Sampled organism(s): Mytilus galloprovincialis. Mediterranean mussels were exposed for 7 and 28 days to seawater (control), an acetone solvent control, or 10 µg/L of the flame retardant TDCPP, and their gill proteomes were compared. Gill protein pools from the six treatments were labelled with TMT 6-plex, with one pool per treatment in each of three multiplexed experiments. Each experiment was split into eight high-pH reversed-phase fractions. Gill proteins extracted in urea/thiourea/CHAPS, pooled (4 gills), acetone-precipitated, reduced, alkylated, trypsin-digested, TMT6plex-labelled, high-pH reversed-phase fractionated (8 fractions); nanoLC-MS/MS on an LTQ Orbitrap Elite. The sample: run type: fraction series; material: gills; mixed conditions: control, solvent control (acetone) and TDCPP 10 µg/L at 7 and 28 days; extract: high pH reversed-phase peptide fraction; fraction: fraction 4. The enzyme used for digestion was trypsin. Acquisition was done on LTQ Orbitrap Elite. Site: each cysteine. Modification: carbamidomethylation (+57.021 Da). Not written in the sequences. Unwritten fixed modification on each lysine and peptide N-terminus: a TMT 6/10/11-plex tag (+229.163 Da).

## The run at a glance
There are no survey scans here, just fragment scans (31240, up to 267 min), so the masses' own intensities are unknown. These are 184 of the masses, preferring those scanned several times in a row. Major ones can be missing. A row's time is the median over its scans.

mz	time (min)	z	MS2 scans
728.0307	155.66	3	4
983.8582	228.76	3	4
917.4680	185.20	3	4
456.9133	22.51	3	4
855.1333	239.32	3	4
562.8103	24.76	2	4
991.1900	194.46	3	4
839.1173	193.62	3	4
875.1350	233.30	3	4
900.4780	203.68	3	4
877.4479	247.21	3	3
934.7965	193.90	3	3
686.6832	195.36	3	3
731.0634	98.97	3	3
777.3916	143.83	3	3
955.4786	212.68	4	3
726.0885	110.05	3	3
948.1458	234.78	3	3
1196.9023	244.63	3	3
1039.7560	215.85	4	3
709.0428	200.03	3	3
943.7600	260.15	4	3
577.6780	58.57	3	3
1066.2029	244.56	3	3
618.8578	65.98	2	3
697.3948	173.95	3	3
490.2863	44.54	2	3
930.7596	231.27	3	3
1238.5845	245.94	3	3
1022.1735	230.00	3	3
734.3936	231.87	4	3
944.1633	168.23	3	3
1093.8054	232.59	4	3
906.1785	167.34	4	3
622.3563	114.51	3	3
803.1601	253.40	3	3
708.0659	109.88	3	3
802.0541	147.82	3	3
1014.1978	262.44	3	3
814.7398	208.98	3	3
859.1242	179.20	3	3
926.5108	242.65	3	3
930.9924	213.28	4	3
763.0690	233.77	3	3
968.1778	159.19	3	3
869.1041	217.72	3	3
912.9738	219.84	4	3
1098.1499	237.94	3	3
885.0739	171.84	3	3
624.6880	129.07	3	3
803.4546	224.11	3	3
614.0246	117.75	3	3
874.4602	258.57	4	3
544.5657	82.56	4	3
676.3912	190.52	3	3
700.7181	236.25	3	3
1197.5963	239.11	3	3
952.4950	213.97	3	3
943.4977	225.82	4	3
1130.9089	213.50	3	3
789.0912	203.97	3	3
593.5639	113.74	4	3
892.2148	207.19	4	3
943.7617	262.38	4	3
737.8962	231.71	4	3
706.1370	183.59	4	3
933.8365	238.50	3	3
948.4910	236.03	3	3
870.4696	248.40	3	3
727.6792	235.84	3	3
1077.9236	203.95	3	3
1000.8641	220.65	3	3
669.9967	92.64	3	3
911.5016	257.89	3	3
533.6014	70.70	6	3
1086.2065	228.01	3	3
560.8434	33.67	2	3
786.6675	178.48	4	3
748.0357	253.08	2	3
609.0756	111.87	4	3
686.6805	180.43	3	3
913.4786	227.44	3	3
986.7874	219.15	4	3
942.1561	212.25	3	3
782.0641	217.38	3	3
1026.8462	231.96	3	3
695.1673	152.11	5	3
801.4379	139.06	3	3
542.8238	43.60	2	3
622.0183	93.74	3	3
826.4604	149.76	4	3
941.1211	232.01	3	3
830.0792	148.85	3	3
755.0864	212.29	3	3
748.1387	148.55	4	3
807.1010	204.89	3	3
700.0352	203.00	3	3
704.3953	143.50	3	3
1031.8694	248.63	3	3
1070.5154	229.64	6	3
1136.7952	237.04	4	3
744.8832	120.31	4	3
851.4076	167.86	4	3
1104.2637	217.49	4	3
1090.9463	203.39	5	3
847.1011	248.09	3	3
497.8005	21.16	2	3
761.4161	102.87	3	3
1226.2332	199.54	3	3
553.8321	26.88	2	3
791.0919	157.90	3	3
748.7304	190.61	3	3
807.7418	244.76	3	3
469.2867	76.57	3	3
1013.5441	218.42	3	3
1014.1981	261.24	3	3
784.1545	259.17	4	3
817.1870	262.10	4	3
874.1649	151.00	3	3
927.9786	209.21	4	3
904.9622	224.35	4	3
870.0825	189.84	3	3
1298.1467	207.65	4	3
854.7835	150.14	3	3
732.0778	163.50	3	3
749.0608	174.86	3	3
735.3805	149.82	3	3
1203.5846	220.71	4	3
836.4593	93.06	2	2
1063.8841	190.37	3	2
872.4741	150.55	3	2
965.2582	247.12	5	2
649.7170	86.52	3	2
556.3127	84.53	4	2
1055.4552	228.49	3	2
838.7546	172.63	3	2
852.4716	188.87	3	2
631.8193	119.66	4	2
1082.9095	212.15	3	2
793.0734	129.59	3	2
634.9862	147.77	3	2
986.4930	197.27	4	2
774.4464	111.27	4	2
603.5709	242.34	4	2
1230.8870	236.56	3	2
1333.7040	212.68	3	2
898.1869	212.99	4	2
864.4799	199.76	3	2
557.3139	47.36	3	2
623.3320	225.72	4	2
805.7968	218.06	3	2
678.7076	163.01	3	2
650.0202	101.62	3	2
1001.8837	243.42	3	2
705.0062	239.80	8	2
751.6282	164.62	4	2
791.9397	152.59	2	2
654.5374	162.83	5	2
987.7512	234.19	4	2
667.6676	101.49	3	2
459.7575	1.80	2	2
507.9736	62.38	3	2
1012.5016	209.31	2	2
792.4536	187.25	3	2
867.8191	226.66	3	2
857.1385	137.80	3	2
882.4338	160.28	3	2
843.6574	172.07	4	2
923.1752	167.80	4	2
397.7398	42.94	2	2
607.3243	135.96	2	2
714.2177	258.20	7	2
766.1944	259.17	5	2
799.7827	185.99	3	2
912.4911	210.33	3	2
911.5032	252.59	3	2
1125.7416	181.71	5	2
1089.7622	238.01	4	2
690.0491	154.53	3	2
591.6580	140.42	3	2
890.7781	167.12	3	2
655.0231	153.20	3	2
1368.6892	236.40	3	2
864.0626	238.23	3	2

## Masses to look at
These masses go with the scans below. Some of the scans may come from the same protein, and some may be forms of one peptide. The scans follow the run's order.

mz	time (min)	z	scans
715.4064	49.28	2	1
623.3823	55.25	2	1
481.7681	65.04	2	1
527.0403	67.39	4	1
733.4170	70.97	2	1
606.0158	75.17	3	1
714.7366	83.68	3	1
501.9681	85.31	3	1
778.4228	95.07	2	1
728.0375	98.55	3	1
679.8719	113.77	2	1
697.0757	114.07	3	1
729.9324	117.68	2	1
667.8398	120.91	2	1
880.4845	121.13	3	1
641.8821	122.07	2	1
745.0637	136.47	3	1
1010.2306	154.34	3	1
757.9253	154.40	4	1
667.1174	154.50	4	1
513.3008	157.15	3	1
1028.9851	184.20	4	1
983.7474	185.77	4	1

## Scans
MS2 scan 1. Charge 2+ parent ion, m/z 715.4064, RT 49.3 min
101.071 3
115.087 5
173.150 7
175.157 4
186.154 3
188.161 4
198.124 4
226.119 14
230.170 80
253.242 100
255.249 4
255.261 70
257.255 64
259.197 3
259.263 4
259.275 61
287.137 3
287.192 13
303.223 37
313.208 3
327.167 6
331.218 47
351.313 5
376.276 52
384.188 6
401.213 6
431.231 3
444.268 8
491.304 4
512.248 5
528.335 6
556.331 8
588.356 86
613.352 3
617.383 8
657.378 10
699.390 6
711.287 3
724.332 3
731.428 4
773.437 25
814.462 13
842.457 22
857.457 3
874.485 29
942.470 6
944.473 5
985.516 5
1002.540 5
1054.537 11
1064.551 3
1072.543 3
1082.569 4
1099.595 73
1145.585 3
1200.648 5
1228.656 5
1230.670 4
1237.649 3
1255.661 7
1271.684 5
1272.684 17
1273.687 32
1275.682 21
Assignments: 376.276 (y1), 491.304 (y2), 588.356 (y3), 773.437 (y5), 874.485 (y6), 1002.540 (y7), 1099.595 (y8), 331.218 (b1), 556.331 (b3), 657.378 (b4), 842.457 (b6), 1054.537 (b8), 699.390 (y4-NH3), 857.457 (y6-NH3), 985.516 (y7-NH3), 1082.569 (y8-NH3), 303.223 (a1), 528.335 (a3), 814.462 (a6), 198.124 (PQ-CO internal), 226.119 (PQ internal), 287.137 (QTG internal), 327.167 (PQT internal), 384.188 (PQTG internal), 512.248 (PQTGQ internal), 101.071 (imm Q), 230.170 (intact tag)
Shortlist:
#1 TPQTGQPDK	very high

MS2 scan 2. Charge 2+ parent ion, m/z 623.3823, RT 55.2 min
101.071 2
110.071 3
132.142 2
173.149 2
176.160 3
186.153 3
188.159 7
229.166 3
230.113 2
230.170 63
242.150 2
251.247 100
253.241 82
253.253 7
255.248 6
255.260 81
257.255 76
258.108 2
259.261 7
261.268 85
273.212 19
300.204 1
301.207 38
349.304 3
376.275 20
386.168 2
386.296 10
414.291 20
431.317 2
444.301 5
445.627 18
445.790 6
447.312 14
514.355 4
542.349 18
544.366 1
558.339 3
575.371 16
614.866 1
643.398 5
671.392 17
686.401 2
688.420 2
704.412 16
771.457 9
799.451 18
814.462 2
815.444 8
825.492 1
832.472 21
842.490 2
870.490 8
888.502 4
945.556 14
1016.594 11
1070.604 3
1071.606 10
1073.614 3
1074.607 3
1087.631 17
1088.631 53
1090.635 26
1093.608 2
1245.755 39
Assignments: 376.275 (y1), 447.312 (y2), 575.371 (y3), 704.412 (y4), 832.472 (y5), 945.556 (y6), 301.207 (b1), 414.291 (b2), 542.349 (b3), 671.392 (b4), 799.451 (b5), 870.490 (b6), 558.339 (y3-NH3), 686.401 (y4-H2O), 814.462 (y5-H2O), 815.444 (y5-NH3), 273.212 (a1), 386.296 (a2), 514.355 (a3), 643.398 (a4), 771.457 (a5), 842.490 (a6), 614.866 (p-NH3(2+)), 1245.755 (p), 386.168 (QEQ internal), 101.071 (imm Q), 230.170 (intact tag)
Shortlist:
#1 AIQEQAK	very high

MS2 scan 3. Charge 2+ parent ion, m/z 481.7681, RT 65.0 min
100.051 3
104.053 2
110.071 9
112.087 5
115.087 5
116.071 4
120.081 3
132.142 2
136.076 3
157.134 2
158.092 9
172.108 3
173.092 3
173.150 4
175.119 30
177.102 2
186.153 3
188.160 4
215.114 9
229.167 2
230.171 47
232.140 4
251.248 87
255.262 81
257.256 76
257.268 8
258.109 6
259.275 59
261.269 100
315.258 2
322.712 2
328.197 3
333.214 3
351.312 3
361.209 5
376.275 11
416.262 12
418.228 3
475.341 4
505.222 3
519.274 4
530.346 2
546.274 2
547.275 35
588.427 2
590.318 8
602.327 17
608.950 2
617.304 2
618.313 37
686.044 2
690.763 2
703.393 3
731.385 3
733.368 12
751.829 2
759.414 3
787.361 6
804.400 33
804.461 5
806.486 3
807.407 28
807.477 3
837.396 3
Assignments: 175.119 (y1), 232.140 (y2), 416.262 (y4), 602.327 (y6), 361.209 (b1), 418.228 (b2), 547.275 (b3), 618.313 (b4), 731.385 (b5), 158.092 (y1-NH3), 215.114 (y2-NH3), 328.197 (y3-NH3), 333.214 (a1), 519.274 (a3), 590.318 (a4), 258.109 (GEA internal), 104.053 (imm M), 112.087 (imm R-NH3), 230.171 (intact tag)
Shortlist:
#1 MGEALGR	very high

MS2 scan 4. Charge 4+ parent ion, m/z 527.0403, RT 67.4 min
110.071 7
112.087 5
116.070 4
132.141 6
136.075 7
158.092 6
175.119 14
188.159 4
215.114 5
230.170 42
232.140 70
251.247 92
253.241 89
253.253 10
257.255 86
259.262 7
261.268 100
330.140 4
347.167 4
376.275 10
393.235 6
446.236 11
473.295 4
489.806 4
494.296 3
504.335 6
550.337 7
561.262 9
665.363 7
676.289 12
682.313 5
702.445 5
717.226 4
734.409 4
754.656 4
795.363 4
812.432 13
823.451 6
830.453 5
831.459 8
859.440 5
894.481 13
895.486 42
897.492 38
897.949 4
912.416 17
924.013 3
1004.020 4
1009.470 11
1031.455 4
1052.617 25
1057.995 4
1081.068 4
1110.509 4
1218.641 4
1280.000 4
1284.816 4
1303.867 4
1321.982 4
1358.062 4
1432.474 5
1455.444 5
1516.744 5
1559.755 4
Assignments: 175.119 (y1), 232.140 (y2), 347.167 (y3), 446.236 (y4), 561.262 (y5), 676.289 (y6), 393.235 (b1), 489.806 (b4(2+)), 830.453 (b10(2+)), 158.092 (y1-NH3), 215.114 (y2-NH3), 330.140 (y3-NH3), 912.416 (y8-NH3), 1009.470 (y9-NH3), 1110.509 (y10-NH3), 112.087 (imm R-NH3), 136.075 (imm Y), 230.170 (intact tag)
Shortlist:
#1 YKEVTPPRDDVDGR	very high

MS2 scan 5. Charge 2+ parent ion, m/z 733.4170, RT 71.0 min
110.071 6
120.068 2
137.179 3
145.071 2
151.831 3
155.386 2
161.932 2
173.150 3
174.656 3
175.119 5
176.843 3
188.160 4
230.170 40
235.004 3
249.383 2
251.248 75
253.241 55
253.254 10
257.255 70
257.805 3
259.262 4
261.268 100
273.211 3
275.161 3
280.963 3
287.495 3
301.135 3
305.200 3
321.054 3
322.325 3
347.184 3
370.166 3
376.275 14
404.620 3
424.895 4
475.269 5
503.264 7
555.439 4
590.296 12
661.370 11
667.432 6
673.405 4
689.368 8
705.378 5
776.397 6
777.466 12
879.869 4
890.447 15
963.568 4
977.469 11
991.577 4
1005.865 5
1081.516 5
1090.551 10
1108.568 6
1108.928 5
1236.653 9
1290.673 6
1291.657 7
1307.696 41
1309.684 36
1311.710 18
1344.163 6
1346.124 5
Assignments: 376.275 (y1), 777.466 (y5), 963.568 (y7), 503.264 (b3), 590.296 (b4), 689.368 (b5), 776.397 (b6), 890.447 (b7), 977.469 (b8), 1090.551 (b9), 673.405 (y4-NH3), 475.269 (a3), 661.370 (a5), 230.170 (intact tag)
Shortlist:
#1 SGESVSNSLK	high

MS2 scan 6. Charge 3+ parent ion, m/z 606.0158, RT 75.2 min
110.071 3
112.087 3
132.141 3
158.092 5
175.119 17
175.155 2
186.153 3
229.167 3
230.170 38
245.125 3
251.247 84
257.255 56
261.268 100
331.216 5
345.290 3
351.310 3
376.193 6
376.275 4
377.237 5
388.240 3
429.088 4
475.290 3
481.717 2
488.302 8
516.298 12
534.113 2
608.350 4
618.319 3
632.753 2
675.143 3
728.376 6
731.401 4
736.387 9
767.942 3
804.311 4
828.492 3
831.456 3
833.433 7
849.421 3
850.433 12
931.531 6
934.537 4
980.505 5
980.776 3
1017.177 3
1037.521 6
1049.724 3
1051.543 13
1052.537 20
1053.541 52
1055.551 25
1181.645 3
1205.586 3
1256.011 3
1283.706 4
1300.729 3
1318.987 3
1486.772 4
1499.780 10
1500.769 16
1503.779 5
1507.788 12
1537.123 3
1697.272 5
Assignments: 175.119 (y1), 376.193 (y3), 618.319 (y5), 731.401 (y6), 1300.729 (y9), 331.216 (b1), 388.240 (b2), 516.298 (b3), 728.376 (b5), 158.092 (y1-NH3), 245.125 (y2-NH3), 1283.706 (y9-NH3), 488.302 (a3), 112.087 (imm R-NH3), 230.170 (intact tag)
Shortlist:
#1 TGQPDKLLENSR	high

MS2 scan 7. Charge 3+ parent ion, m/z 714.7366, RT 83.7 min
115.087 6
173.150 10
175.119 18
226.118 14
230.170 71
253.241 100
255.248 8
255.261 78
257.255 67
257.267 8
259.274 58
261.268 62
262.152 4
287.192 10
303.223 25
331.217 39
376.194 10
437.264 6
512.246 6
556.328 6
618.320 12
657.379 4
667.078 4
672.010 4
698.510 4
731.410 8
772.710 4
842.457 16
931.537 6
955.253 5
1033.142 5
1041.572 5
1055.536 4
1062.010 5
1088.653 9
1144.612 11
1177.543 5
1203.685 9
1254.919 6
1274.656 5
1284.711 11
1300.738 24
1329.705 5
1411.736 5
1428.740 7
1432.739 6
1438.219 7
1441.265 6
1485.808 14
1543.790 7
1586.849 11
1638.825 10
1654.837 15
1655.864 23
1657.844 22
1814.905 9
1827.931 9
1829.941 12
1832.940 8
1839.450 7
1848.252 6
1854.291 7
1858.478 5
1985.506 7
Against scan 6, this peptide measures about 326.16 Da heavier. The peaks in common include that scan's b1, y1, y3, y5, y6 and y9. Shifted by that mass: scan 6's b3 to 842.457 (b6 here).
Assignments: 175.119 (y1), 262.152 (y2), 376.194 (y3), 618.320 (y5), 731.410 (y6), 1088.653 (y7), 1203.685 (y8), 1300.738 (y9), 1485.808 (y11), 1586.849 (y12), 331.217 (b1), 556.328 (b3), 657.379 (b4), 842.457 (b6), 303.223 (a1), 512.246 (PQTGQ internal), 230.170 (intact tag)
Shortlist:
#1 TPQTGQPDKLLENSR	very high

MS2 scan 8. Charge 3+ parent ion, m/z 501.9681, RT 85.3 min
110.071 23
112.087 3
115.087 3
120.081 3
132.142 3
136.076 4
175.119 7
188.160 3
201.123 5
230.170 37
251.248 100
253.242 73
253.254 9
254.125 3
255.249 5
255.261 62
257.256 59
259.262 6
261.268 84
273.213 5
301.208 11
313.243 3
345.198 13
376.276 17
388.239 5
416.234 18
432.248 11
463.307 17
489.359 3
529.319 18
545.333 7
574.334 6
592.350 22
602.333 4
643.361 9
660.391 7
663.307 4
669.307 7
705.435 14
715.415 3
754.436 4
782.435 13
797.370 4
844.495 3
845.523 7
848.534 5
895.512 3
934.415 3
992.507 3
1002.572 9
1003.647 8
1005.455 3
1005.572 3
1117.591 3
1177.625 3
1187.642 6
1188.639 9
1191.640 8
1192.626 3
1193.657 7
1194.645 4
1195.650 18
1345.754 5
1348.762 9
Assignments: 376.276 (y1), 463.307 (y2), 592.350 (y3), 705.435 (y4), 345.198 (b1), 416.234 (b2), 529.319 (b3), 643.361 (b4), 782.435 (b5-NH3), 895.512 (b6-NH3), 388.239 (a2), 112.087 (imm R-NH3), 230.170 (intact tag)
Shortlist:
#1 DALNRLESK	very high

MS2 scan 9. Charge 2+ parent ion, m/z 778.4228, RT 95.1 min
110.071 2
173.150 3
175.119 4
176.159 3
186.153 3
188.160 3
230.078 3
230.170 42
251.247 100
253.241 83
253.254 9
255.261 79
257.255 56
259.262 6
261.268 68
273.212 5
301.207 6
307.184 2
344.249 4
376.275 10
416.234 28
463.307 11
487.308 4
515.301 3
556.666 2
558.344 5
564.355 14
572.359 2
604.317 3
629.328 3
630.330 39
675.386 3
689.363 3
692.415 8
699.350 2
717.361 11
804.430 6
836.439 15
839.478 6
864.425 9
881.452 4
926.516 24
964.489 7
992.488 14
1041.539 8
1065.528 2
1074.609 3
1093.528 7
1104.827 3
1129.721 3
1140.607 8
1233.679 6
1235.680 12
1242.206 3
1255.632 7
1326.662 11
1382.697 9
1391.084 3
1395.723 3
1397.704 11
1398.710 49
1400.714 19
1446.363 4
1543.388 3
Assignments: 376.275 (y1), 463.307 (y2), 564.355 (y3), 692.415 (y4), 839.478 (y5), 926.516 (y6), 1041.539 (y7), 1140.607 (y8), 1255.632 (y9), 301.207 (b1), 416.234 (b2), 515.301 (b3), 630.330 (b4), 717.361 (b5), 864.425 (b6), 992.488 (b7), 1093.528 (b8), 675.386 (y4-NH3), 699.350 (b5-H2O), 273.212 (a1), 487.308 (a3), 689.363 (a5), 836.439 (a6), 964.489 (a7), 230.170 (intact tag)
Shortlist:
#1 ADVDSFQTSK	very high

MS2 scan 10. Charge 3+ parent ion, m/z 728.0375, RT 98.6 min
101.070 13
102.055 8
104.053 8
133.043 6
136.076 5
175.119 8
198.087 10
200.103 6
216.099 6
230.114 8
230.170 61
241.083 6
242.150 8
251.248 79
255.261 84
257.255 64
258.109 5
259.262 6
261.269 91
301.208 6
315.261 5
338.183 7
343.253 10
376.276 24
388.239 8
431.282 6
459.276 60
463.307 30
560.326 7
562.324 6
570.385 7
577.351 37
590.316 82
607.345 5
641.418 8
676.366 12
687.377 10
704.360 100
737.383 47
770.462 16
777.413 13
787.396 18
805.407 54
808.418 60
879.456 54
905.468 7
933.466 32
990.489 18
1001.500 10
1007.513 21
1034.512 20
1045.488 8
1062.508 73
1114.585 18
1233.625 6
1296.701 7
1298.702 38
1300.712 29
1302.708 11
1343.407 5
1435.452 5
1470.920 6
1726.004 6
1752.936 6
Assignments: 376.276 (y1), 463.307 (y2), 577.351 (y3), 737.383 (y4), 808.418 (y5), 879.456 (y6), 1007.513 (y7), 301.208 (b1), 388.239 (b2), 459.276 (b3), 590.316 (b4), 704.360 (b5), 805.407 (b6), 933.466 (b7), 1062.508 (b8), 560.326 (y3-NH3), 990.489 (y7-NH3), 787.396 (b6-H2O), 1045.488 (b8-NH3), 431.282 (a3), 562.324 (a4), 676.366 (a5), 777.413 (a6), 905.468 (a7), 1034.512 (a8), 198.087 (NT-H2O internal), 200.103 (QA internal), 216.099 (NT internal), 230.114 (TQ internal), 242.150 (LQ internal), 258.109 (QE internal), 101.070 (imm Q), 102.055 (imm E), 104.053 (imm M), 133.043 (imm C(cam)), 230.170 (intact tag)
Shortlist:
#1 ASAMNTQELQAACNSK	very high

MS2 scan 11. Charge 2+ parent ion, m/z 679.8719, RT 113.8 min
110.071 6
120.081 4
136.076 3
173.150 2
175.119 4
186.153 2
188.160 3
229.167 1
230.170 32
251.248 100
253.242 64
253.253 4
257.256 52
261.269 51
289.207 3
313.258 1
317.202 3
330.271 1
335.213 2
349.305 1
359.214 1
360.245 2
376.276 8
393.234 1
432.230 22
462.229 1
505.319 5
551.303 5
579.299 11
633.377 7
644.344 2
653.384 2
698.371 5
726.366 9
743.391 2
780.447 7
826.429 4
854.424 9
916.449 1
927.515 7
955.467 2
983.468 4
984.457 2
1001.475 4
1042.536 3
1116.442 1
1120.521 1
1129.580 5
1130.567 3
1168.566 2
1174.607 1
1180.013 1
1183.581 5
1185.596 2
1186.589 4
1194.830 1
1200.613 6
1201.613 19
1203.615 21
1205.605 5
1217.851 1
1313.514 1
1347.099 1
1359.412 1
Assignments: 376.276 (y1), 505.319 (y2), 633.377 (y3), 780.447 (y4), 927.515 (y5), 1042.536 (y6), 317.202 (b1), 432.230 (b2), 579.299 (b3), 726.366 (b4), 854.424 (b5), 983.468 (b6), 289.207 (a1), 551.303 (a3), 698.371 (a4), 826.429 (a5), 955.467 (a6), 120.081 (imm F), 230.170 (intact tag)
Shortlist:
#1 SDFFQEK	very high

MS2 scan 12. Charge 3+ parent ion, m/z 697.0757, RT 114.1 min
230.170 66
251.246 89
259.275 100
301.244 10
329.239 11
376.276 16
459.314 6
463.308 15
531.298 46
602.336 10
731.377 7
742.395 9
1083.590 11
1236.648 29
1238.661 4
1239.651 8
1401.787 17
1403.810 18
Assignments: 376.276 (y1), 463.308 (y2), 329.239 (b1), 531.298 (b3), 742.395 (b5), 1083.590 (b8), 301.244 (a1), 230.170 (intact tag)
Shortlist:
#1 VSDPNILDKADSK	very high

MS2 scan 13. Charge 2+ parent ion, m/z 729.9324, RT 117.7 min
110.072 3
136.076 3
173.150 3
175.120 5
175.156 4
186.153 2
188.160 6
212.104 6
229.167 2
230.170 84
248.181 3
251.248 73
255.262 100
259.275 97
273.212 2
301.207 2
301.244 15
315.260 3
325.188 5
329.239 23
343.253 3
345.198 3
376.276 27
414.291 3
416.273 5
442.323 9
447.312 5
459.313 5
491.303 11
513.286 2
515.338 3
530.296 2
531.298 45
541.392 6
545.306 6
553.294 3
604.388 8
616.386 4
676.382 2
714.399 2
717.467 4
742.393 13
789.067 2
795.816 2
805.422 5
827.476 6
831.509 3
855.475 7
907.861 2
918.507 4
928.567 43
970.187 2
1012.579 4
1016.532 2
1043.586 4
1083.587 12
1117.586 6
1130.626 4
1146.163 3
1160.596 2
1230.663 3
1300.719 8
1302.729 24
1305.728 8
Against scan 12, this peptide measures about 630.36 Da lighter. Recurring here: scan 12's b1, b3, b5, b8 and y1.
Assignments: 376.276 (y1), 491.303 (y2), 604.388 (y3), 717.467 (y4), 831.509 (y5), 928.567 (y6), 1043.586 (y7), 1130.626 (y8), 329.239 (b1), 416.273 (b2), 531.298 (b3), 742.393 (b5), 855.475 (b6), 1083.587 (b8), 513.286 (b3-H2O), 301.244 (a1), 714.399 (a5), 325.188 (PNI internal), 553.294 (PNILD internal), 230.170 (intact tag)
Shortlist:
#1 VSDPNILDK	very high

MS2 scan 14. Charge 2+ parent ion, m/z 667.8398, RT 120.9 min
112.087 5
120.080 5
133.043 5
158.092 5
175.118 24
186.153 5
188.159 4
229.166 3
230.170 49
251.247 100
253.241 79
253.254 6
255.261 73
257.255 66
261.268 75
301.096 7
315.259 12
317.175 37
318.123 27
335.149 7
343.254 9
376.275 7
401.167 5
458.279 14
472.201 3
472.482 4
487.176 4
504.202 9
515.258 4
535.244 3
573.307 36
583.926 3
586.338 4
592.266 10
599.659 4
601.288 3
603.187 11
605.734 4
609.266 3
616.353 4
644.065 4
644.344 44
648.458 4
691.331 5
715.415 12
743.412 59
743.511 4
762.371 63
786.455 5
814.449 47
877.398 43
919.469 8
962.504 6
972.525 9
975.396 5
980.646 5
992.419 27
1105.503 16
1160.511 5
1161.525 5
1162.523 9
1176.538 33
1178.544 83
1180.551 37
Assignments: 175.118 (y1), 335.149 (y2), 592.266 (y4), 691.331 (y5), 762.371 (y6), 877.398 (y7), 992.419 (y8), 343.254 (b1), 458.279 (b2), 573.307 (b3), 644.344 (b4), 743.412 (b5), 814.449 (b6), 158.092 (y1-NH3), 318.123 (y2-NH3), 504.202 (y3-NH3), 975.396 (y8-NH3), 315.259 (a1), 616.353 (a4), 715.415 (a5), 786.455 (a6), 401.167 (DDAV internal), 112.087 (imm R-NH3), 133.043 (imm C(cam)), 230.170 (intact tag)
Shortlist:
#1 IDDAVAWCR	very high

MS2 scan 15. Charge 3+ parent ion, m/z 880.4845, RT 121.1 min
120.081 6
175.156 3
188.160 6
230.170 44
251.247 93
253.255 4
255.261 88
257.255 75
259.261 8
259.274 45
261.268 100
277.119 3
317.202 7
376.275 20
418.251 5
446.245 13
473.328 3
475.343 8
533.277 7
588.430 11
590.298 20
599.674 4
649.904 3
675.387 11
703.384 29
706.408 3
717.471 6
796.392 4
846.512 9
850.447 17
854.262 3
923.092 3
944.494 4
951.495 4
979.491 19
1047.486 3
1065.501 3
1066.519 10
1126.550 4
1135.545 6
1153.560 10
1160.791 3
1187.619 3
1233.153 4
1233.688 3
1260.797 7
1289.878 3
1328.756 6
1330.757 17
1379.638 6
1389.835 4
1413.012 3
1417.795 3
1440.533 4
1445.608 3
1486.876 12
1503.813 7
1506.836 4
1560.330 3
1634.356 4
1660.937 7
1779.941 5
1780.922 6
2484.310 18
Assignments: 376.275 (y1), 475.343 (y2), 588.430 (y3), 717.471 (y4), 846.512 (y5), 1260.797 (y7), 1389.835 (y8), 1486.876 (y9), 1660.937 (y11), 317.202 (b1), 446.245 (b2), 533.277 (b3), 590.298 (b4), 703.384 (b5), 850.447 (b6), 979.491 (b7), 1066.519 (b8), 1153.560 (b9), 1379.638 (b11), 1135.545 (b9-H2O), 418.251 (a2), 675.387 (a5), 951.495 (a7), 120.081 (imm F), 230.170 (intact tag)
Shortlist:
#1 SESGIFESSPEGKEEIVK	very high

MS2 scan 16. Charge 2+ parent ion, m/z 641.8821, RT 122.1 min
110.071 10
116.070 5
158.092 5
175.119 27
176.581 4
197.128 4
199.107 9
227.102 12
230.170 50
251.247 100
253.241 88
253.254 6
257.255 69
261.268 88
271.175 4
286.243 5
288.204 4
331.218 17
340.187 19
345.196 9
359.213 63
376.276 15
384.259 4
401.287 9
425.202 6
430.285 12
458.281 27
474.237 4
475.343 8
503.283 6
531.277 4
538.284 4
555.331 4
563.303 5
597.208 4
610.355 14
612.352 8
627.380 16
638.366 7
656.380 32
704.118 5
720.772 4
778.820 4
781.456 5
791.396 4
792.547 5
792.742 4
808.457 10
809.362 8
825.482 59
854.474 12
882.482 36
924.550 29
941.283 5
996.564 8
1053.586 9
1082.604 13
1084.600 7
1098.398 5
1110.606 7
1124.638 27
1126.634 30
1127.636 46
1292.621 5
Assignments: 175.119 (y1), 288.204 (y2), 401.287 (y3), 627.380 (y5), 825.482 (y7), 924.550 (y8), 359.213 (b1), 458.281 (b2), 555.331 (b3), 656.380 (b4), 882.482 (b6), 158.092 (y1-NH3), 271.175 (y2-NH3), 384.259 (y3-NH3), 610.355 (y5-NH3), 808.457 (y7-NH3), 638.366 (b4-H2O), 331.218 (a1), 430.285 (a2), 340.187 (PEL internal), 425.202 (PTPE internal), 538.284 (PTPEL internal), 230.170 (intact tag)
Shortlist:
#1 EVPTPELLR	very high

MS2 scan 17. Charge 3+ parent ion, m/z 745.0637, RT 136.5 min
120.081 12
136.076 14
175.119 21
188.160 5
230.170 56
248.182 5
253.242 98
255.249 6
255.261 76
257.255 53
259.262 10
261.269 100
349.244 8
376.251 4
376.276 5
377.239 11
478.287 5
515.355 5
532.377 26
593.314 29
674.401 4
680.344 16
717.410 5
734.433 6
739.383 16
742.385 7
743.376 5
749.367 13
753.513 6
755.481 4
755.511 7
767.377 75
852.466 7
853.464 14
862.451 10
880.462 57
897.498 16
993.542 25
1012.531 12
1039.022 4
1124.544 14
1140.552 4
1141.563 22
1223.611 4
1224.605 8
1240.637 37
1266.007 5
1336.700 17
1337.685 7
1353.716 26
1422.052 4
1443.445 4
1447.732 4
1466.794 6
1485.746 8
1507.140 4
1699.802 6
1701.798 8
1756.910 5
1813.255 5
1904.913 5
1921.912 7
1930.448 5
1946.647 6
Assignments: 175.119 (y1), 532.377 (y2), 734.433 (y4), 897.498 (y5), 1012.531 (y6), 1141.563 (y7), 1240.637 (y8), 1353.716 (y9), 1466.794 (y10), 377.239 (b1), 478.287 (b2), 593.314 (b3), 680.344 (b4), 767.377 (b5), 880.462 (b6), 993.542 (b7), 1701.798 (b13), 515.355 (y2-NH3), 717.410 (y4-NH3), 1124.544 (y7-NH3), 1223.611 (y8-NH3), 749.367 (b5-H2O), 862.451 (b6-H2O), 349.244 (a1), 852.466 (a6), 739.383 (p-NH3(3+)), 120.081 (imm F), 136.076 (imm Y), 230.170 (intact tag)
Shortlist:
#1 FTDSSLIVEDYSDKR	very high

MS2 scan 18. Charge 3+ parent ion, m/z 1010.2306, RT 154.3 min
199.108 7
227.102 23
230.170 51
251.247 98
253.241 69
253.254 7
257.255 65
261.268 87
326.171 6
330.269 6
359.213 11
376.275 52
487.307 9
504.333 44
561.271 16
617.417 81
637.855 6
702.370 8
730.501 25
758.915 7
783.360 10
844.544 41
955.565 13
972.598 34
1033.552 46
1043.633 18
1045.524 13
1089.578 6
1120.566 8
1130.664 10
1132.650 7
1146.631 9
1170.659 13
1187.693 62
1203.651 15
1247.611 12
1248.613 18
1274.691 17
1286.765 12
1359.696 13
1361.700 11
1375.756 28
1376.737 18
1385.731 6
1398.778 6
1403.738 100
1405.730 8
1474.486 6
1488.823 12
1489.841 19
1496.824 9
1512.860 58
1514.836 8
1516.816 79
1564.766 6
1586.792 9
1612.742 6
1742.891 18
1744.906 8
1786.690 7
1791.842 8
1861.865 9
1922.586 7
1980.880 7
Assignments: 376.275 (y1), 504.333 (y2), 617.417 (y3), 730.501 (y4), 844.544 (y5), 972.598 (y6), 1043.633 (y7), 1130.664 (y8), 1187.693 (y9), 1286.765 (y10), 1512.860 (y12), 359.213 (b1), 561.271 (b3), 1033.552 (b5), 1146.631 (b6), 1203.651 (b7), 1274.691 (b8), 637.855 (b8(2+)), 1403.738 (b9), 702.370 (b9(2+)), 1516.816 (b10), 758.915 (b10(2+)), 1742.891 (b12), 487.307 (y2-NH3), 955.565 (y6-NH3), 1170.659 (y9-NH3), 1398.778 (y11-NH3), 1385.731 (b9-H2O), 1488.823 (a10), 1514.836 (p(2+)), 199.108 (PE-CO internal), 227.102 (PE internal), 326.171 (PEV internal), 230.170 (intact tag)
Shortlist:
#1 ESDKDIGAELPEVGSAQNILQK	very high

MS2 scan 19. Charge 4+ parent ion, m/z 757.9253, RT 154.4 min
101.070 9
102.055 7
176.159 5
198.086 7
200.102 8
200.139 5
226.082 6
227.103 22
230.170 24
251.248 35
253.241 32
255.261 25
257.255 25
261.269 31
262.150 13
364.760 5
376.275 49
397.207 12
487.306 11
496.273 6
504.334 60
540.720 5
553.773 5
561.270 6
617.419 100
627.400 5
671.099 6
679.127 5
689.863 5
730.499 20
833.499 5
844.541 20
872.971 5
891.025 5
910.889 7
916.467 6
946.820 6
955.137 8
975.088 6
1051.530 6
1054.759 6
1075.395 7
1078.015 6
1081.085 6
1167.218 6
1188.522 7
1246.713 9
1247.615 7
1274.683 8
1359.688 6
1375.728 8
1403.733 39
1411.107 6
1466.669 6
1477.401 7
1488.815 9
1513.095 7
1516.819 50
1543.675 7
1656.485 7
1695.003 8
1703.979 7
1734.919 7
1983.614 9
The same neutral mass as scan 18, in a different charge state and at about the same time. Shared peaks include that scan's b8, b9, b10, y1, y2, y3, y4 and y5.
Assignments: 376.275 (y1), 504.334 (y2), 617.419 (y3), 730.499 (y4), 844.541 (y5), 561.270 (b3), 1274.683 (b8), 1403.733 (b9), 1516.819 (b10), 487.306 (y2-NH3), 1488.815 (a10), 200.102 (AQ internal), 227.103 (PE internal), 101.070 (imm Q), 102.055 (imm E), 230.170 (intact tag)
Shortlist:
#1 ESDKDIGAELPEVGSAQNILQK	high

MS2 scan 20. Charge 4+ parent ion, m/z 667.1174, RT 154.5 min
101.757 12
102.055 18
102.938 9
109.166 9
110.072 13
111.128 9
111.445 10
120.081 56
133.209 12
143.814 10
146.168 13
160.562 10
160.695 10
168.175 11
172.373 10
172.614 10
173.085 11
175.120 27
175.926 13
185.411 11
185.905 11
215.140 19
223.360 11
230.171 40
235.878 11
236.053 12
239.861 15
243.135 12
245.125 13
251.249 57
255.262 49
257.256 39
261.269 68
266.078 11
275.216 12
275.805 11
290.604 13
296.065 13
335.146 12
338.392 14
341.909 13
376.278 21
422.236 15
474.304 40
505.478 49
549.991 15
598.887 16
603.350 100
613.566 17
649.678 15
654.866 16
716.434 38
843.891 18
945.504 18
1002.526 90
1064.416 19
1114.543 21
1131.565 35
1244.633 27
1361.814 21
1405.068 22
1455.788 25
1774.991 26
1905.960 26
Assignments: 175.120 (y1), 474.304 (y4), 603.350 (y5), 716.434 (y6), 945.504 (y8), 1002.526 (y9), 1131.565 (y10), 654.866 (b8(2+)), 245.125 (y2-NH3), 1114.543 (y10-NH3), 102.055 (imm E), 120.081 (imm F), 230.171 (intact tag)
Shortlist:
#1 ASTAKDEFLLEGNDIELVSR	high

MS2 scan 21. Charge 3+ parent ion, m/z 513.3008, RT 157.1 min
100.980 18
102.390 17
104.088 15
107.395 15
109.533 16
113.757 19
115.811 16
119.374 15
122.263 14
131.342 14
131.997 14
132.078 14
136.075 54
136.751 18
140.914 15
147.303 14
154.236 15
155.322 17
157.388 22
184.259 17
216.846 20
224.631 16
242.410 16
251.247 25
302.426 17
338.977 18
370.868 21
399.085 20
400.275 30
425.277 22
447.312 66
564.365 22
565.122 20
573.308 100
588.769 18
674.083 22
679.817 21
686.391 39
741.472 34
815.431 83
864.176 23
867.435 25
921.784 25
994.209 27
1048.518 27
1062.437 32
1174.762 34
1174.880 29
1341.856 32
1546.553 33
Assignments: 447.312 (y2), 573.308 (b3), 686.391 (b4), 815.431 (b5), 136.075 (imm Y)
Shortlist:
#1 DIDLEYLAK	high

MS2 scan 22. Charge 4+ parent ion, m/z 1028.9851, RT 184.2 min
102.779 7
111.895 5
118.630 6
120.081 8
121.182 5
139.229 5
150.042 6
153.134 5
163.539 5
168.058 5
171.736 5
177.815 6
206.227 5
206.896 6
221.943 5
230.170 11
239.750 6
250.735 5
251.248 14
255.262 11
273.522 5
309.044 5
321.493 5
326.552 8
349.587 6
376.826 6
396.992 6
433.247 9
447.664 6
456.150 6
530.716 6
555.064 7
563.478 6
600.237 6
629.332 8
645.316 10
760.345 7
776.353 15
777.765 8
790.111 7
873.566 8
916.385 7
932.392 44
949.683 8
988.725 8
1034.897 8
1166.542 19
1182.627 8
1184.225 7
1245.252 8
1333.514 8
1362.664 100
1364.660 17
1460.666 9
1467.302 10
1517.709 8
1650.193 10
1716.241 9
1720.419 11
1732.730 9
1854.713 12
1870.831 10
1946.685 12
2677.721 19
Assignments: 776.353 (y8), 1166.542 (y12), 1362.664 (y14), 645.316 (b3), 760.345 (b4), 932.392 (b6), 1517.709 (b24(2+)), 1460.666 (y15-NH3), 120.081 (imm F), 230.170 (intact tag)
Shortlist:
#1 WNDDGDFRPPAPYRDYDNIVDPVSGFVSAGGDVDR	low

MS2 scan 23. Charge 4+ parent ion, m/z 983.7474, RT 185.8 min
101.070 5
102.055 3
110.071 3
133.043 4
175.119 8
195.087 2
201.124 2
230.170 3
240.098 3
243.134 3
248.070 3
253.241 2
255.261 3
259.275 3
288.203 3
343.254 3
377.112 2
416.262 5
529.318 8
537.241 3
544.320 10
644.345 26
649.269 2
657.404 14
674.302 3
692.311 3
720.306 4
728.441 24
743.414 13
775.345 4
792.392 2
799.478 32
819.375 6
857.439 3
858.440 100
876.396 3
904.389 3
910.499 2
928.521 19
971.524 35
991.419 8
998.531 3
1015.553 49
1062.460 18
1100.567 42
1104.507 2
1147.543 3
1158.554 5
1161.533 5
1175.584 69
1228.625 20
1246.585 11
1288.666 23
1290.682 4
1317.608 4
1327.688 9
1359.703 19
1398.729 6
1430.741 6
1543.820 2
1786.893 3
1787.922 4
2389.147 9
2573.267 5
Assignments: 175.119 (y1), 288.203 (y2), 416.262 (y3), 544.320 (y4), 657.404 (y5), 728.441 (y6), 799.478 (y7), 928.521 (y8), 1015.553 (y9), 1175.584 (y10), 1288.666 (y11), 1359.703 (y12), 1430.741 (y13), 1543.820 (y14), 343.254 (b1), 529.318 (b3), 644.345 (b4), 743.414 (b5), 858.440 (b6), 971.524 (b7), 1100.567 (b8), 1228.625 (b9), 1327.688 (b10), 1398.729 (b11), 2389.147 (b21), 2573.267 (b23), 998.531 (y9-NH3), 1158.554 (y10-NH3), 195.087 (HG internal), 243.134 (LE internal), 248.070 (CS internal), 377.112 (CSE internal), 101.070 (imm Q), 102.055 (imm E), 110.071 (imm H), 133.043 (imm C(cam)), 230.170 (intact tag)
Shortlist:
#1 LADDVDLEQVASETHGHVGADLAALCSEAALQQIR	very high

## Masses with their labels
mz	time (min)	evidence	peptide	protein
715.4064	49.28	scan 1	TPQTGQPDK	Tumor necrosis factor ligand superfamily member 10 (A0A8B6DWZ2)
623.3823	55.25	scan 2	AIQEQAK	LIM zinc-binding domain-containing protein (A0A8B6GV25)
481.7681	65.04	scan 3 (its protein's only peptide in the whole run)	MGEALGR	Prohibitin (A0A8B6BJW5) (rests on one peptide)
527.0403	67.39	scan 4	YKEVTPPRDDVDGR	LIM zinc-binding domain-containing protein (A0A8B6GV25)
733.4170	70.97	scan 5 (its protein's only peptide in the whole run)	SGESVSNSLK	Receptor ligand binding region domain-containing protein (A0A8B6HC44) (rests on one peptide)
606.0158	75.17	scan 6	TGQPDKLLENSR	Tumor necrosis factor ligand superfamily member 10 (A0A8B6DWZ2)
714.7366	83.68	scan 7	TPQTGQPDKLLENSR	Tumor necrosis factor ligand superfamily member 10 (A0A8B6DWZ2)
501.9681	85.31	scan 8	DALNRLESK	KY-like immunoglobulin-like domain-containing protein (A0A8B6E6F7)
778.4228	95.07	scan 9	ADVDSFQTSK	Uncharacterized protein (A0A8B6EY31)
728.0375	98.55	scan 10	ASAMNTQELQAACNSK	Tumor necrosis factor ligand superfamily member 10 (A0A8B6DWZ2)
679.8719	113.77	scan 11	SDFFQEK	KY-like immunoglobulin-like domain-containing protein (A0A8B6E6F7)
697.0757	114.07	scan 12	VSDPNILDKADSK	Tumor necrosis factor ligand superfamily member 10 (A0A8B6DWZ2)
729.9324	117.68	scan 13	VSDPNILDK	Tumor necrosis factor ligand superfamily member 10 (A0A8B6DWZ2)
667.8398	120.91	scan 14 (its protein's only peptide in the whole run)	IDDAVAWCR	NADH-quinone oxidoreductase subunit B (A0A8B6H1C7) (rests on one peptide)
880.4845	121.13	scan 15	SESGIFESSPEGKEEIVK	LIM zinc-binding domain-containing protein (A0A8B6GV25)
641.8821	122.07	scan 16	EVPTPELLR	KY-like immunoglobulin-like domain-containing protein (A0A8B6E6F7)
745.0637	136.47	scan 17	FTDSSLIVEDYSDKR	KY-like immunoglobulin-like domain-containing protein (A0A8B6E6F7)
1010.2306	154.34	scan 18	ESDKDIGAELPEVGSAQNILQK	LIM zinc-binding domain-containing protein (A0A8B6GV25)
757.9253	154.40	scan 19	ESDKDIGAELPEVGSAQNILQK	LIM zinc-binding domain-containing protein (A0A8B6GV25)
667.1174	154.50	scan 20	ASTAKDEFLLEGNDIELVSR	Large ribosomal subunit protein uL6 (A0A8B6D5A0)
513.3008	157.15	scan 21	DIDLEYLAK	Transitional endoplasmic reticulum ATPase (A0A8B6DJV9)
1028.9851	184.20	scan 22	WNDDGDFRPPAPYRDYDNIVDPVSGFVSAGGDVDR (uncertain)	Uncharacterized protein (A0A8B6EY31), if the peptide is right
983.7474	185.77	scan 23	LADDVDLEQVASETHGHVGADLAALCSEAALQQIR	Transitional endoplasmic reticulum ATPase (A0A8B6DJV9)

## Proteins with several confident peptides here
- Scans 1, 6, 7, 10, 12 and 13: 6 peptides of Tumor necrosis factor ligand superfamily member 10 (MGAL_10B073140, A0A8B6DWZ2). These scans cover residues 134-149, 236-250 and 282-294 of its 302 residues.
- Scans 2, 4, 15, 18 and 19: 4 peptides of LIM zinc-binding domain-containing protein (MGAL_10B005440, A0A8B6GV25). These scans cover residues 88-109, 278-295, 336-349 and 570-576 of its 700 residues.
- Scans 8, 11, 16 and 17: 4 peptides of KY-like immunoglobulin-like domain-containing protein (MGAL_10B000226, A0A8B6E6F7). These scans cover residues 4-18, 41-49, 311-317 and 791-799 of its 1090 residues.
- Scans 21 and 23: 2 peptides of Transitional endoplasmic reticulum ATPase (MGAL_10B073396, A0A8B6DJV9). These scans cover residues 331-365 and 610-618 of its 745 residues.